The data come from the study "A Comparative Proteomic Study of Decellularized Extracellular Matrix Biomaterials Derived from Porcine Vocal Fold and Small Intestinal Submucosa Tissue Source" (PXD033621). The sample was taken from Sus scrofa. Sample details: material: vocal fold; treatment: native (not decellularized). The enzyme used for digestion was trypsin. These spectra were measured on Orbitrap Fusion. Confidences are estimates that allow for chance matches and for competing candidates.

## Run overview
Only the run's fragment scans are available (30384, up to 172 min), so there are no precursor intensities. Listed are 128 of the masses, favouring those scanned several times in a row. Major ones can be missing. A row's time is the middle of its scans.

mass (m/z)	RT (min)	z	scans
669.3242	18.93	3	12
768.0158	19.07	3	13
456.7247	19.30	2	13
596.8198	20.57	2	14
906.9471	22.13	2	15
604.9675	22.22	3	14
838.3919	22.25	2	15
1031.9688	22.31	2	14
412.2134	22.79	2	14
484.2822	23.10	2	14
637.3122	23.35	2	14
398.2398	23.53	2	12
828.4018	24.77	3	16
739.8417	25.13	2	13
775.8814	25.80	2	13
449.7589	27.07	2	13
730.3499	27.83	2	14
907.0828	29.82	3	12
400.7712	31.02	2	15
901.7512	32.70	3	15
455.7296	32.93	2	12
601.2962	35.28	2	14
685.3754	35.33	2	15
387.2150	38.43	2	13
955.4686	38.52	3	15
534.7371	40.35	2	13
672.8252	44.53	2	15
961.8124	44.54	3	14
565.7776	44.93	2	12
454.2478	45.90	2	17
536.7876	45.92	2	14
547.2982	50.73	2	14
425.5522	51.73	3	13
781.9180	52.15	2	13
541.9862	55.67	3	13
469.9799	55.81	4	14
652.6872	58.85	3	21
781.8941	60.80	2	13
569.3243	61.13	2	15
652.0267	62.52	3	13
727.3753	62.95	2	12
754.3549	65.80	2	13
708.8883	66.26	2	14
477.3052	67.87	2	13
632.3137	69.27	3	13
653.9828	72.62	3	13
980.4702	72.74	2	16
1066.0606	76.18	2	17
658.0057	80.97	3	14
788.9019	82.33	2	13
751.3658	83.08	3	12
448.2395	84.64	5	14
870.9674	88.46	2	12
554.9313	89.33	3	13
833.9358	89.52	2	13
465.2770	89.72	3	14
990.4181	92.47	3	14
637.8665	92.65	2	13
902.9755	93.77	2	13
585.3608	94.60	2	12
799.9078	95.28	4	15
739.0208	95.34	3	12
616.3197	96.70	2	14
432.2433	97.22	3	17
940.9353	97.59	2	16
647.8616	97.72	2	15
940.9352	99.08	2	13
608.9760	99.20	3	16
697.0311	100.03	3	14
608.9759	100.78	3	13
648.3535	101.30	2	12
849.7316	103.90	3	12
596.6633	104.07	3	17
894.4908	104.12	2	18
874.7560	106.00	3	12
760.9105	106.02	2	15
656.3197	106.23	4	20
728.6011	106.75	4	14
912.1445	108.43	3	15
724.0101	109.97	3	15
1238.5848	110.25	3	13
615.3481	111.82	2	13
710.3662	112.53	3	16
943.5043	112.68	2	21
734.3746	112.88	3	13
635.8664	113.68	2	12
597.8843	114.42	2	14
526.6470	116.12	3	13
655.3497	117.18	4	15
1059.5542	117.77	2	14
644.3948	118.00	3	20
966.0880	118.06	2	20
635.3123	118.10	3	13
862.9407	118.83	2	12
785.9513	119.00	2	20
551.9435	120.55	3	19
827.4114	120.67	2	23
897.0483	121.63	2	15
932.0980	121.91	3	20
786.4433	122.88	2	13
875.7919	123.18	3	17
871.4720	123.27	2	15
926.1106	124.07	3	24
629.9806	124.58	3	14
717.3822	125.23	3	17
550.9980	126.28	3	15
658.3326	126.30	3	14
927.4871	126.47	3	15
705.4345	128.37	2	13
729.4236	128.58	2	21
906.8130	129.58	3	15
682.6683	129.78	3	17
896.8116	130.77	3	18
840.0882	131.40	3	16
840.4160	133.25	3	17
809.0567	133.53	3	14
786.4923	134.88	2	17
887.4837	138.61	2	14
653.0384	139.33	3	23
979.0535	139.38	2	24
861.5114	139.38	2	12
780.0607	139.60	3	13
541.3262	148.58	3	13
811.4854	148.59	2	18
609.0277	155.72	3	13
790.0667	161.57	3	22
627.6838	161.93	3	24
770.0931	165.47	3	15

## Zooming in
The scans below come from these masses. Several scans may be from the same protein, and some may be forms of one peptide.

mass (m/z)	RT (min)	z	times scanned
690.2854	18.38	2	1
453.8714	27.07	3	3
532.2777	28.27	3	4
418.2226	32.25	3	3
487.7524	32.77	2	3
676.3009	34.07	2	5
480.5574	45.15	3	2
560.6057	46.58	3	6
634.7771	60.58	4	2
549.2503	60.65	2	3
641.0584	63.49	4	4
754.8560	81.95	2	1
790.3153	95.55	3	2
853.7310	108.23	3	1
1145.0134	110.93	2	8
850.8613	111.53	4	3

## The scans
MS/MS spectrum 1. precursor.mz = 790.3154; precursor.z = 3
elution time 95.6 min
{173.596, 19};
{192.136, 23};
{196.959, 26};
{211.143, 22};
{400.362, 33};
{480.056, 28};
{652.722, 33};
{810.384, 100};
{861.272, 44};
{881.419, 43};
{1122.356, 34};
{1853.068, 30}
Fragment assignments:
ion	m/z
y7	810.384
y8	881.419
Best hit: C[Carboxymethyl]AC[Carboxymethyl]SNHEPYFGYAGAFNC[Carboxymethyl]LK (60%)

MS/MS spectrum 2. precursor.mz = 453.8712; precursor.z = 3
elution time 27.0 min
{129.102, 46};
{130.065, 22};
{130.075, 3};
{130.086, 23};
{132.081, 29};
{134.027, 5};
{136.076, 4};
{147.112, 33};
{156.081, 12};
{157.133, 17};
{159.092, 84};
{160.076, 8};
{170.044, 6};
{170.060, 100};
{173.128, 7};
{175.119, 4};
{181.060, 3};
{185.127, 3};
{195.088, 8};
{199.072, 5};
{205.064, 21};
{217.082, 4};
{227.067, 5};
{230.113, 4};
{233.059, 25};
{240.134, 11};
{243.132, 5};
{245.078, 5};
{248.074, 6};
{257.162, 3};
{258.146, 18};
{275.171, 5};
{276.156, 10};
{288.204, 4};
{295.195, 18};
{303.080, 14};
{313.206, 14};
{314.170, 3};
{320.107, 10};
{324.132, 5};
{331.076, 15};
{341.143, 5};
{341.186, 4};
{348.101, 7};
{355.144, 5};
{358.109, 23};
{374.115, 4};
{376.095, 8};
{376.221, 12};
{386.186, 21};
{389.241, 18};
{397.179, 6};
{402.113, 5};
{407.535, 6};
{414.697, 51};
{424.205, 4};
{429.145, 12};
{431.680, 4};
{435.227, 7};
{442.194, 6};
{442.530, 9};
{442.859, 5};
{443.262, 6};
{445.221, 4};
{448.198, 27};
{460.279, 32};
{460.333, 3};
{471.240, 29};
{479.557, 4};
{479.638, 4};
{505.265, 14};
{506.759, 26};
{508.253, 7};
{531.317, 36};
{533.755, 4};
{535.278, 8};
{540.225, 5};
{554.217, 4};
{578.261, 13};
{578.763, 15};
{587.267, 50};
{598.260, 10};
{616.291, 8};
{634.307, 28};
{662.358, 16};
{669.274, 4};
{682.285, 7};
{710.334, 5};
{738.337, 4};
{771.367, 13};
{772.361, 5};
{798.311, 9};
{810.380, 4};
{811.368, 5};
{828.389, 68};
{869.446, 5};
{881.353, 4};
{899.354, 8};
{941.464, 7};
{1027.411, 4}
Fragment assignments:
ion	m/z
W immonium	159.092
y7	828.389
y7²⁺	414.697
y10²⁺	587.267
y1-H2O	129.102
y1	147.112
y8²⁺	471.240
y5	634.307
prec-NH3³⁺	448.198
y9²⁺	506.759
C[Carboxymethyl]A internal	233.059
y1-NH3	130.086
C[Carboxymethyl]A-CO internal	205.064
y6²⁺	386.186
y2-NH3	258.146
AI-CO internal	157.133
y10-H2O²⁺ iso1	578.763
y4	505.265
y10-H2O²⁺	578.261
y6	771.367
y3	376.221
a2	320.107
y5-H2O	616.291
GH internal	195.088
b2	348.101
y7-NH3	811.368
y2	275.171
GHE internal	324.132
y7-H2O	810.380
TQ internal	230.113
y2-H2O	257.162
AI internal	185.127
Best hit: WC[Carboxymethyl]AIGHEETQK (99%)

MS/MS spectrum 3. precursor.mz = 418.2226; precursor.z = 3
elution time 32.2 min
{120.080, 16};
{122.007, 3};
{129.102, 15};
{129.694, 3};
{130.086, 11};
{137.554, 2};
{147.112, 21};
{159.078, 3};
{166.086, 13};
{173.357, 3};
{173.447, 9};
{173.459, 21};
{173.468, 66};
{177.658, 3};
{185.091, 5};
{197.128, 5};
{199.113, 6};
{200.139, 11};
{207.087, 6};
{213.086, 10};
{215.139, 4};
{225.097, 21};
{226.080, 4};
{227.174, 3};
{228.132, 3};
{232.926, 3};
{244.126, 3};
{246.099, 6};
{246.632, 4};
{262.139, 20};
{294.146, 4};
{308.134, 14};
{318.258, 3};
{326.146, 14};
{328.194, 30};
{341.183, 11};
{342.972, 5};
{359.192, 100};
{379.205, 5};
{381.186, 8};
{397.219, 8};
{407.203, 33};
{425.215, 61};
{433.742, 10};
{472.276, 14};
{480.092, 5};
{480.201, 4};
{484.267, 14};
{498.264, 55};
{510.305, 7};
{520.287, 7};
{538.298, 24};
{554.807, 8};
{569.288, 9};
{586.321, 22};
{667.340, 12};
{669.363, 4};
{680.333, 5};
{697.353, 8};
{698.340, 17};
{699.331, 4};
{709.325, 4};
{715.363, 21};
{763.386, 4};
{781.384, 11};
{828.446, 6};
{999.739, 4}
Fragment assignments:
ion	m/z
y3	359.192
b4	425.215
b4-H2O	407.203
b5	538.298
y5	586.321
y1	147.112
y6	715.363
b2	225.097
y2	262.139
y6-NH3	698.340
y1-H2O	129.102
b3-H2O	308.134
b3	326.146
y4	472.276
b6	667.340
b7	781.384
y1-NH3	130.086
y3-H2O	341.183
PD internal	213.086
y5-NH3	569.288
y6-H2O	697.353
a4	397.219
a5	510.305
b5-H2O	520.287
y7	828.446
b2-H2O	207.087
PD-CO internal	185.091
y4-NH3²⁺	228.132
y2-H2O	244.126
Best hit: HSTVLENLPDK (99%)

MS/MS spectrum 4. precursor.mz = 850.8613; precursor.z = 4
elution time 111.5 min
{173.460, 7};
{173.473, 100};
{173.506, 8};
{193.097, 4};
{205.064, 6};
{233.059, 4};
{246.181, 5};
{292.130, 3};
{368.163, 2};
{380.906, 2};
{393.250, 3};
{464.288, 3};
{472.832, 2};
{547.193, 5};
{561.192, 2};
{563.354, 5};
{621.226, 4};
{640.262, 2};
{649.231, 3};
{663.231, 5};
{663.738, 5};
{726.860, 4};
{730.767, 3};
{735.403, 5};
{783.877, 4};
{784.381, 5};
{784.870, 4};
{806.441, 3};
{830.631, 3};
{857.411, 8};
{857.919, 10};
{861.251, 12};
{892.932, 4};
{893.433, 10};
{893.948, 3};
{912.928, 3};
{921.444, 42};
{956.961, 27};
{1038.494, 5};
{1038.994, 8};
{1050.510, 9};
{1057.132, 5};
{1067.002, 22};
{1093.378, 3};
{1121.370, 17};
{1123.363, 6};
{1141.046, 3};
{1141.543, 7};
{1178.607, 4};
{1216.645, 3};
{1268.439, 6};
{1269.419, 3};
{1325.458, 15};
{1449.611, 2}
Fragment assignments:
ion	m/z
y17²⁺	921.444
y18²⁺	956.961
y20²⁺	1067.002
b9	1121.370
b11	1325.458
b7	861.251
y15²⁺ iso1	857.919
y10	1050.510
y19²⁺ iso1	1038.994
y15²⁺	857.411
a2	205.064
b10	1268.439
y5	563.354
b11²⁺ iso1	663.738
y2	246.181
y19²⁺	1038.494
y7	735.403
y14²⁺ iso1	784.381
b11²⁺	663.231
y11	1178.607
y16²⁺	892.932
y14²⁺	783.877
b2	233.059
y13²⁺	726.860
y3	393.250
a9	1093.378
y4	464.288
y8	806.441
y17-NH3²⁺	912.928
GYA internal	292.130
YFG internal	368.163
b9²⁺	561.192
Best hit: C[Carboxymethyl]AC[Carboxymethyl]SNHEPYFGYAGAFNC[Carboxymethyl]LKEDAGDVAFVK (99%)

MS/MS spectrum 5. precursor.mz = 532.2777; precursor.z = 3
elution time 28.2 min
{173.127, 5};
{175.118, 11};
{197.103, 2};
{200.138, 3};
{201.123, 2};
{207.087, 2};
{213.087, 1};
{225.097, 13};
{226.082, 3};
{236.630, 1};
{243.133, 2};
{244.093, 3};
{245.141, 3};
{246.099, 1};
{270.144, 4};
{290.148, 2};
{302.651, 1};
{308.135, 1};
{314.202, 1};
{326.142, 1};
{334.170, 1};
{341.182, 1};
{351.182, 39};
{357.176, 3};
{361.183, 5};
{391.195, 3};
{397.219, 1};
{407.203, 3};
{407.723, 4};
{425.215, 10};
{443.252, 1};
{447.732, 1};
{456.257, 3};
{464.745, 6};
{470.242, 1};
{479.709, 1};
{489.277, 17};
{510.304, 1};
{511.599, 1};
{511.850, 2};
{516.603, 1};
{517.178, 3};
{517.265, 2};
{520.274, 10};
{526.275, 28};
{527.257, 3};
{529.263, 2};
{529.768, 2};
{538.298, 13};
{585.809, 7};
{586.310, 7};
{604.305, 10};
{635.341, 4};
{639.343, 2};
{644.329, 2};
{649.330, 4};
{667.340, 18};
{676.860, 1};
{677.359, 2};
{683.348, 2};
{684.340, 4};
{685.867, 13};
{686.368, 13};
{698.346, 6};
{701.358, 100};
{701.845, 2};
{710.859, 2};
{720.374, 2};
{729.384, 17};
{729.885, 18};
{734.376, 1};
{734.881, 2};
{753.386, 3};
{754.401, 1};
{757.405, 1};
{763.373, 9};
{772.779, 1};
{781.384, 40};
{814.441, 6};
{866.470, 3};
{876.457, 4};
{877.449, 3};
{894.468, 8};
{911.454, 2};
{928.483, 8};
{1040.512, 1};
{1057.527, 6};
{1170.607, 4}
Against scan 3, the neutral mass is about 342.17 Da heavier. Shared peaks include that scan's b2, b3, b4, b5, b6 and b7. Shifted by that mass: that scan's y1 to 489.277 (y4 here), y2 to 604.305 (y5 here), y3 to 701.358 (y6 here), y4 to 814.441 (y7 here), y5 to 928.483 (y8 here).
Fragment assignments:
ion	m/z
y6	701.358
b7	781.384
y6²⁺	351.182
prec-H2O³⁺	526.275
y13²⁺ iso1	729.885
b6	667.340
y13²⁺	729.384
y4	489.277
b2	225.097
y12²⁺ iso1	686.368
b5	538.298
y12²⁺	685.867
y1	175.118
b4	425.215
y5	604.305
b7-H2O	763.373
b8	894.468
y8	928.483
y10²⁺ iso1	586.310
y10²⁺	585.809
y9	1057.527
y7	814.441
y8²⁺	464.745
y3	361.183
TV-CO internal	173.127
y10	1170.607
y11²⁺	635.341
y7²⁺	407.723
b6-H2O	649.330
b8-H2O	876.457
a8	866.470
b4-H2O	407.203
b8-NH3	877.449
LEN internal	357.176
KA internal	200.138
b7²⁺	391.195
a7	753.386
y4²⁺	245.141
EN internal	244.093
EN-H2O internal	226.082
y12-NH3²⁺	677.359
b13²⁺	710.859
y6-H2O	683.348
b2-H2O	207.087
y13-H2O²⁺	720.374
TV internal	201.123
b13-H2O²⁺	701.845
b12-H2O²⁺	644.329
y9²⁺ iso1	529.768
a2	197.103
y9²⁺	529.263
LE internal	243.133
a6	639.343
y8-NH3	911.454
y2	290.148
b3-H2O	308.135
y5²⁺	302.651
b6²⁺	334.170
a4	397.219
PD internal	213.087
y4-NH3²⁺	236.630
TVLE internal	443.252
y9-NH3	1040.512
PDK internal	341.182
a5	510.304
b8²⁺	447.732
y12-H2O²⁺	676.860
b3	326.142
Best hit: HSTVLENLPDKADR (99%)

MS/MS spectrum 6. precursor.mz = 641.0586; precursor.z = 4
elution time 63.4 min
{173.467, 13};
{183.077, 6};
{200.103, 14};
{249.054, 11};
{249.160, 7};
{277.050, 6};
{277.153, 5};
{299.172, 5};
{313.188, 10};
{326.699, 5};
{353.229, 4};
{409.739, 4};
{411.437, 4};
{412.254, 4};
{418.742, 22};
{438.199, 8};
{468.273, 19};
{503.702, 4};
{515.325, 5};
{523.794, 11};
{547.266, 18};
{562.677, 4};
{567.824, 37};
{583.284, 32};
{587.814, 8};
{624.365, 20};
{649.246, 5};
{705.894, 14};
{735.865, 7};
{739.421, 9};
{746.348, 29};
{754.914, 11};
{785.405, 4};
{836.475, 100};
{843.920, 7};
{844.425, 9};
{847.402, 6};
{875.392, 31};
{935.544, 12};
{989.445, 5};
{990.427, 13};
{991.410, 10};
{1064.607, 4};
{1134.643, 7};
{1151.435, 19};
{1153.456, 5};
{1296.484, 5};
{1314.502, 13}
Fragment assignments:
ion	m/z
y8	836.475
y11²⁺	567.824
b5	583.284
b7	875.392
b6	746.348
y8²⁺	418.742
y12²⁺	624.365
y9²⁺	468.273
b9	1151.435
AQ internal	200.103
y13²⁺	705.894
b10	1314.502
b8	990.427
y9	935.544
y10-NH3²⁺	523.794
N[Deamidated]C[Carboxymethyl]-CO internal	249.054
LAQ internal	313.188
y15²⁺ iso1	844.425
y7	739.421
b7²⁺	438.199
y15²⁺	843.920
y11	1134.643
YL-CO internal	249.160
N[Deamidated]C[Carboxymethyl] internal	277.050
a7	847.402
b10-NH3²⁺	649.246
y6²⁺	326.699
y5	515.325
b10-H2O	1296.484
YL internal	277.153
AQV internal	299.172
LAQV internal	412.254
b3	353.229
y8-H2O²⁺	409.739
Best hit: RPVDDYEN[Deamidated]C[Carboxymethyl]YLAQVPSHAVVAR (99%)

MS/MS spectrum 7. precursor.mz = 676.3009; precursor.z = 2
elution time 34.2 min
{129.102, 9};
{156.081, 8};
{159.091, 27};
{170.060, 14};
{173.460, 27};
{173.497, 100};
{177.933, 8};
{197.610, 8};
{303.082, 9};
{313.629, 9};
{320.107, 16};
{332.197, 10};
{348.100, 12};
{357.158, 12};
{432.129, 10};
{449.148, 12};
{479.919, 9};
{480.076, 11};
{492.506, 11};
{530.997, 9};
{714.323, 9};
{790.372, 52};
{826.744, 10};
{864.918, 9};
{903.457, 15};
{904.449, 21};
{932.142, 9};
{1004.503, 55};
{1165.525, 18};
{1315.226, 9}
Fragment assignments:
ion	m/z
y9	1004.503
y7	790.372
W immonium	159.091
y10	1165.525
a2	320.107
y8	903.457
b2	348.100
b3	449.148
y3	332.197
y1-H2O	129.102
Best hit: WC[Carboxymethyl]TISNQEANK (99%)

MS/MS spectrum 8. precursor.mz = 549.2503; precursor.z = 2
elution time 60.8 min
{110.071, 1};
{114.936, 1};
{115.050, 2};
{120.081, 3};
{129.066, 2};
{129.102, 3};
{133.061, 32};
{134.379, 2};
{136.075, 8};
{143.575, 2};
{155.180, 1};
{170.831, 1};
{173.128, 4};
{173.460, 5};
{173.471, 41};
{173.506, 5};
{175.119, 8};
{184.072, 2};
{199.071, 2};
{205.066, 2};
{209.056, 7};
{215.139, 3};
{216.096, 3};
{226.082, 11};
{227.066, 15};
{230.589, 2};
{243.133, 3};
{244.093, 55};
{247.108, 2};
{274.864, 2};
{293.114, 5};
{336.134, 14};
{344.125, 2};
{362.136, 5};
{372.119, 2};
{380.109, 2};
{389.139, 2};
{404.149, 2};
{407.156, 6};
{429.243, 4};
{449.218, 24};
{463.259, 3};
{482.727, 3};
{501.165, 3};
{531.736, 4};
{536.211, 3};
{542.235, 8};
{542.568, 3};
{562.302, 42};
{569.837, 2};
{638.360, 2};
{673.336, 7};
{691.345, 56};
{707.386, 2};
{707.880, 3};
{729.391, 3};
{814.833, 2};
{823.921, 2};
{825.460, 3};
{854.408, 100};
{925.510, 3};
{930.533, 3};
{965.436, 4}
Fragment assignments:
ion	m/z
y6	854.408
y5	691.345
b2	244.093
y4	562.302
y3	449.218
b2-NH3	227.066
y2	336.134
b2-H2O	226.082
y1	175.119
Y immonium	136.075
y5-H2O	673.336
b3	407.156
YE internal	293.114
y7-NH3	965.436
a2	216.096
y7-H2O²⁺	482.727
EL internal	243.133
EL-CO internal	215.139
Best hit: DQYELLC[Carboxymethyl]R (99%)

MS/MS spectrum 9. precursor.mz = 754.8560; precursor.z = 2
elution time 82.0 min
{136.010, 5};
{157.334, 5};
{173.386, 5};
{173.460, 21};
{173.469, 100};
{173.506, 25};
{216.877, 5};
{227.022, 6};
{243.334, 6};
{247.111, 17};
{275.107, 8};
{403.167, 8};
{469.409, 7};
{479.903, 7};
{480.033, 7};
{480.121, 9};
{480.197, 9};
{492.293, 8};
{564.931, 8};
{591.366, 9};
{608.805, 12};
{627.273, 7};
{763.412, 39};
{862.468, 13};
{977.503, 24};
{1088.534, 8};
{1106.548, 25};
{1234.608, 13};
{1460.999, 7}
Fragment assignments:
ion	m/z
y7	763.412
y10	1106.548
y9	977.503
a2	247.111
y11	1234.608
y11-H2O²⁺	608.805
y5	591.366
y4	492.293
b2	275.107
b3	403.167
y10-H2O	1088.534
Best hit: C[Carboxymethyl]LQEDVGDVAFVR (99%)

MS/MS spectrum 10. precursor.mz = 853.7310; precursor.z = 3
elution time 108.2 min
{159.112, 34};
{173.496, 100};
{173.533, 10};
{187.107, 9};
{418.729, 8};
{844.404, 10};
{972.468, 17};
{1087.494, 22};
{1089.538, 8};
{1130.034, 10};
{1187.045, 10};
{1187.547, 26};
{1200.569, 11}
Fragment assignments:
ion	m/z
a2	159.112
y20²⁺ iso1	1187.547
y9	1087.494
y8	972.468
y10	1200.569
y20²⁺	1187.045
y7	844.404
b2	187.107
Best hit: SVDGQEDSIWELLN[Deamidated]QAQEHFGR (55%) or SVDGQEDSIWELLNQ[Deamidated]AQEHFGR (5%)

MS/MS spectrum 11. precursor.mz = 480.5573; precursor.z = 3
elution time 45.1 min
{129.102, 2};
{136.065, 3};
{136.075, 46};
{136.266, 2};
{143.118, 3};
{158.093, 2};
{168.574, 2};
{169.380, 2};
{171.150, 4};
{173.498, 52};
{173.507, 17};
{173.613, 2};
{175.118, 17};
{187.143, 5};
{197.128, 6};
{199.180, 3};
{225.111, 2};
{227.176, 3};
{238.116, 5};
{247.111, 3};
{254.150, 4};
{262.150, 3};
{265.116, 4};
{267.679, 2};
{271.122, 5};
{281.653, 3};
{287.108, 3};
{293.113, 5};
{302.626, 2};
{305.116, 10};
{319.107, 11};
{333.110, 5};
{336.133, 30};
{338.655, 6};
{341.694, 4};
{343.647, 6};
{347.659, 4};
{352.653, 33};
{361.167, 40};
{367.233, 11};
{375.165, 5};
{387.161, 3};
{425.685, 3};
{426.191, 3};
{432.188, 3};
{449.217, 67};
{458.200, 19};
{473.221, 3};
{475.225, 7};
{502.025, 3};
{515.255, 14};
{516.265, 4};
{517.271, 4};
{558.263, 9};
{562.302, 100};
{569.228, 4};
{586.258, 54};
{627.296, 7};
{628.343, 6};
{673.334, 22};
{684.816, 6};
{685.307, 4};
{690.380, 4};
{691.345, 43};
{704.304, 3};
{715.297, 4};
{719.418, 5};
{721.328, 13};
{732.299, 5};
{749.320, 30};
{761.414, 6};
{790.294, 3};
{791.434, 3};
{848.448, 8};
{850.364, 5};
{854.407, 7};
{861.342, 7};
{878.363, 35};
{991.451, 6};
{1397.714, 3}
Against scan 8, the neutral mass is about 342.16 Da heavier. Shared peaks include that scan's y1, y2, y3, y4, y5 and y6. Shifted by that mass: that scan's b2 to 586.258 (b5 here), b3 to 749.320 (b6 here).
Fragment assignments:
ion	m/z
y4	562.302
y3	449.217
b5	586.258
Y immonium	136.075
y5	691.345
b7	878.363
y2	336.133
b6	749.320
y5-H2O	673.334
b4	458.200
y1	175.118
a6	721.328
y2-NH3	319.107
a5	558.263
y6	854.407
b7-NH3	861.342
y9²⁺	627.296
y10²⁺	684.816
b8	991.451
a7	850.364
b6-NH3	732.299
b6²⁺	375.165
YE internal	293.113
b5-NH3	569.228
YE-CO internal	265.116
LL-CO internal	199.180
DRD internal	387.161
y3-NH3	432.188
y4²⁺	281.653
LL internal	227.176
y3²⁺	225.111
y1-NH3	158.093
Best hit: ADRDQYELLC[Carboxymethyl]R (99%)

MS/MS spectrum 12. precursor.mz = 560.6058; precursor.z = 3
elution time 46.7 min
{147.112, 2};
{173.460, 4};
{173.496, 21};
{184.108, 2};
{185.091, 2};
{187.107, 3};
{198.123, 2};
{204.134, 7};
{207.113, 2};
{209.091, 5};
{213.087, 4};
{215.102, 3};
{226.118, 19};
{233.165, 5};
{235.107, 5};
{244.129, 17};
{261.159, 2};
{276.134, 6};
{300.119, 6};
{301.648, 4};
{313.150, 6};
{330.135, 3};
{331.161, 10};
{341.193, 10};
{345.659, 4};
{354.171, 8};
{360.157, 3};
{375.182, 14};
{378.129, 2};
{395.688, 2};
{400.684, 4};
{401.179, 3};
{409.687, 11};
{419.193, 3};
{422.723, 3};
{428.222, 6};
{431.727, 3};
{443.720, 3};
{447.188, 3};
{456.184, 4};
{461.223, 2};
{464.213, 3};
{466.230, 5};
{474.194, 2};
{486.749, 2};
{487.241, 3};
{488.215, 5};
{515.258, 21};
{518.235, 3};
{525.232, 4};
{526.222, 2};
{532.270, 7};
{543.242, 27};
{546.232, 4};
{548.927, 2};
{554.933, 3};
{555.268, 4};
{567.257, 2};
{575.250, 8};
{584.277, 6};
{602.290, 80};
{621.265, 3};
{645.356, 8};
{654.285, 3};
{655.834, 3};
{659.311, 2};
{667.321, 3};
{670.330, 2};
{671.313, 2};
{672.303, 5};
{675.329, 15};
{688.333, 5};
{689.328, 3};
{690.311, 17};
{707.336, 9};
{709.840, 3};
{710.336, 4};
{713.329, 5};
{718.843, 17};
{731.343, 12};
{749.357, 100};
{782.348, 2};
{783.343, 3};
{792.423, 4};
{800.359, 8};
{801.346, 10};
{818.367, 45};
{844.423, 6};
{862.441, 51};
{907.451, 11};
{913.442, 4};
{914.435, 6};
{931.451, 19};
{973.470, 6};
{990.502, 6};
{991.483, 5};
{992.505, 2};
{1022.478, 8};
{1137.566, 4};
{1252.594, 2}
Fragment assignments:
ion	m/z
y7	749.357
y6	602.290
y8	862.441
b7	818.367
b5	543.242
y5	515.258
b8	931.451
b2-H2O	226.118
b2	244.129
b6	690.311
y13²⁺	718.843
y12²⁺	675.329
y7²⁺	375.182
y7-H2O	731.343
b7²⁺	409.687
b3	331.161
y3	341.193
b7-NH3	801.346
b7-H2O	800.359
y2	204.134
y9-NH3	973.470
y9	990.502
SPD internal	300.119
y6-H2O	584.277
b3-H2O	313.150
FQ internal	276.134
FS internal	235.107
b6-H2O	672.303
PDFQ internal	488.215
b8²⁺	466.230
LF-CO internal	233.165
y6²⁺	301.648
y13-NH3²⁺	710.336
b6²⁺	345.659
prec-NH3³⁺ iso1	555.268
b7-H2O²⁺	400.684
PD internal	213.087
b8-H2O	913.442
b5-H2O	525.232
y10	1137.566
PDF internal	360.157
b7-NH3²⁺	401.179
y2-NH3	187.107
y9-NH3²⁺	487.241
prec-NH3³⁺	554.933
SPDF internal	447.188
y8-H2O²⁺	422.723
y8²⁺	431.727
y13-H2O²⁺	709.840
y9-H2O²⁺	486.749
LF internal	261.159
b11	1252.594
y1	147.112
SP internal	185.091
FS-CO internal	207.113
Best hit: DKSPDFQLFSSSHGK (99%)

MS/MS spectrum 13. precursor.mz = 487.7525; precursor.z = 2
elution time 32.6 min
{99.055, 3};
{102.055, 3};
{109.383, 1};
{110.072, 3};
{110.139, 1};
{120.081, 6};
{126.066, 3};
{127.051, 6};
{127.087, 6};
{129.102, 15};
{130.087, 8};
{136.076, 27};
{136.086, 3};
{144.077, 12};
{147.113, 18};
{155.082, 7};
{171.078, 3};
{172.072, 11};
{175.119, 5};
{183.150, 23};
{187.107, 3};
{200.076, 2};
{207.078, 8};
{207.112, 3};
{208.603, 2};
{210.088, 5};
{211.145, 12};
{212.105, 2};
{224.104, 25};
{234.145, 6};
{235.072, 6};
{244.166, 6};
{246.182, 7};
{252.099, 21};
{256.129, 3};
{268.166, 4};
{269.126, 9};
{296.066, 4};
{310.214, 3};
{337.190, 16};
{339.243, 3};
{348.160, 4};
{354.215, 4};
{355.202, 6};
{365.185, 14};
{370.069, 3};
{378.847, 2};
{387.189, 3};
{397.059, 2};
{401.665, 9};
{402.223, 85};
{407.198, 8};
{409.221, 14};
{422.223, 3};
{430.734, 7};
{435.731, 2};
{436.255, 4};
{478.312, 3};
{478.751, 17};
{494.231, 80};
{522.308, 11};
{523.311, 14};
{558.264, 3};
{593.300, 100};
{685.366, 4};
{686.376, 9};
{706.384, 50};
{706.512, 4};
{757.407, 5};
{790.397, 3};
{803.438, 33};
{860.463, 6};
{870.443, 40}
Fragment assignments:
ion	m/z
y5	593.300
y7²⁺	402.223
y4	494.231
y6	706.384
y7	803.438
PL-CO internal	183.150
b3-NH3	252.099
y1	147.113
prec-H2O²⁺	478.751
y1-H2O	129.102
b4-NH3	365.185
PL internal	211.145
a2	144.077
b2	172.072
b3	269.126
y3	407.198
y1-NH3	130.087
GP internal	155.082
y2	246.182
y8²⁺	430.734
GP-CO internal	127.087
y8	860.463
GPL internal	268.166
PLV internal	310.214
VS internal	187.107
y8-NH3²⁺	422.223
PLVSC[Carboxymethyl] internal	558.264
Best hit: NGPLVSC[Carboxymethyl]VK (99%)

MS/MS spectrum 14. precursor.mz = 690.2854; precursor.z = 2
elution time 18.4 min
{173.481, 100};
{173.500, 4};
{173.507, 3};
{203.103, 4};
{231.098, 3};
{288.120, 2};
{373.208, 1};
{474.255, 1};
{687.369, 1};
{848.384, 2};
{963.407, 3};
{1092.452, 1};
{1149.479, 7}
Fragment assignments:
ion	m/z
y10	1149.479
a2	203.103
b2	231.098
y8	963.407
y7	848.384
b3	288.120
y3	373.208
y4	474.255
y6	687.369
y9	1092.452
Best hit: TEGEN[Deamidated]C[Carboxymethyl]VNTPEK (99%)

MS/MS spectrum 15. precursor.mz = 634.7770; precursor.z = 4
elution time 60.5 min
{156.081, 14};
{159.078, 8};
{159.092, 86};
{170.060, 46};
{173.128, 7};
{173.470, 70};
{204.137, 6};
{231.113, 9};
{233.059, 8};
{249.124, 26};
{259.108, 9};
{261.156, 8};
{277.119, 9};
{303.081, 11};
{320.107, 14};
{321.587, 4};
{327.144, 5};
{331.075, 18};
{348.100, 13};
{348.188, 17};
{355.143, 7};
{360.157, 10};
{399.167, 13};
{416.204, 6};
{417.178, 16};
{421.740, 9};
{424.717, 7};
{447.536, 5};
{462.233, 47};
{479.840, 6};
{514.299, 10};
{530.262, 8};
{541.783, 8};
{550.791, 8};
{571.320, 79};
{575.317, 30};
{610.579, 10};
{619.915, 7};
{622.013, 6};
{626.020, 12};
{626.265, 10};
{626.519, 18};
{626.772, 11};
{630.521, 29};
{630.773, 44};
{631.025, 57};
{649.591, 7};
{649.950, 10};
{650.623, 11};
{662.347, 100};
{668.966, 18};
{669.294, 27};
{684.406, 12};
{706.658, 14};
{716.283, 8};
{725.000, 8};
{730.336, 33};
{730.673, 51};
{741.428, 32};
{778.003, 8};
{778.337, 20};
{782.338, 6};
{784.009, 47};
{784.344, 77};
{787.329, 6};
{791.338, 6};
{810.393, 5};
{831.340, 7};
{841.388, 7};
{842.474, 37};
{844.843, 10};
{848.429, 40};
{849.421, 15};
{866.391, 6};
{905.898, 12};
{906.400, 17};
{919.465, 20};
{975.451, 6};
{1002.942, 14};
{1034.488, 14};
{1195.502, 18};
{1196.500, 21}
Fragment assignments:
ion	m/z
y7	662.347
W immonium	159.092
y21³⁺ iso1	784.344
prec-NH3⁴⁺ iso2	631.025
y20³⁺ iso1	730.673
y21³⁺	784.009
y5	462.233
prec-NH3⁴⁺ iso1	630.773
y8	848.429
y20³⁺	730.336
y6	575.317
prec-NH3⁴⁺	630.521
y18³⁺ iso1	669.294
y11 iso1	1196.500
y9	919.465
b20³⁺	778.337
y18³⁺	668.966
y11	1195.502
y4	348.188
y16²⁺ iso1	906.400
y19³⁺	706.658
y10	1034.488
a2	320.107
y18²⁺	1002.942
b2	348.100
y16²⁺	905.898
b14²⁺	844.843
y17³⁺	649.950
y3	261.156
y15²⁺	841.388
y8²⁺	424.717
y8-NH3²⁺	416.204
y2	204.137
Best hit: WC[Carboxymethyl]AIGHEETQKC[Carboxymethyl]DAWSINSGGK (99%)

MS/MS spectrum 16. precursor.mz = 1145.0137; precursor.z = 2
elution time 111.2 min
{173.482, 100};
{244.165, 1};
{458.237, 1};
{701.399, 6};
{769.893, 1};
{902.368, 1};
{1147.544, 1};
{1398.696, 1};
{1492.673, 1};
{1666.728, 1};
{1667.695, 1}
Fragment assignments:
ion	m/z
y6	701.399
y2	244.165
b16-H2O	1667.695
y15	1666.728
y13	1492.673
b5-H2O	458.237
Best hit: AVASFFSSSC[Carboxymethyl]VPC[Carboxymethyl]ADPVNFPK (60%)

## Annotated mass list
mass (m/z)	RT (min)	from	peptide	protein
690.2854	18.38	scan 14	TEGEN[Deamidated]C[Carboxymethyl]VNTPEK	TF
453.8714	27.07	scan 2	WC[Carboxymethyl]AIGHEETQK	TF
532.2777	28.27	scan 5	HSTVLENLPDKADR	TF
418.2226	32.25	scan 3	HSTVLENLPDK	TF
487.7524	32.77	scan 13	NGPLVSC[Carboxymethyl]VK	TF
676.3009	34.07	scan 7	WC[Carboxymethyl]TISNQEANK	TF
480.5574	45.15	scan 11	ADRDQYELLC[Carboxymethyl]R	TF
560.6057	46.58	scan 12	DKSPDFQLFSSSHGK	TF
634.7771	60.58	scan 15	WC[Carboxymethyl]AIGHEETQKC[Carboxymethyl]DAWSINSGGK	TF
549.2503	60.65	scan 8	DQYELLC[Carboxymethyl]R	TF
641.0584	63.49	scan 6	RPVDDYEN[Deamidated]C[Carboxymethyl]YLAQVPSHAVVAR	TF (or a close relative)
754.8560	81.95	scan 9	C[Carboxymethyl]LQEDVGDVAFVR	a variant or close relative of TF
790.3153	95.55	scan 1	C[Carboxymethyl]AC[Carboxymethyl]SNHEPYFGYAGAFNC[Carboxymethyl]LK (uncertain)	TF, if the peptide is right
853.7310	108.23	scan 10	SVDGQEDSIWELLN[Deamidated]QAQEHFGR (uncertain)	TF, if the peptide is right
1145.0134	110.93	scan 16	AVASFFSSSC[Carboxymethyl]VPC[Carboxymethyl]ADPVNFPK (uncertain)	TF, if the peptide is right
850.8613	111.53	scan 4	C[Carboxymethyl]AC[Carboxymethyl]SNHEPYFGYAGAFNC[Carboxymethyl]LKEDAGDVAFVK	TF

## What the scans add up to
- Scans 2, 3, 4, 5, 6, 7, 8, 9, 11, 12, 13, 14 and 15: 13 peptides of Serotransferrin (TF, P09571) or of its close relatives. Scans 1, 10 and 16 may belong here too.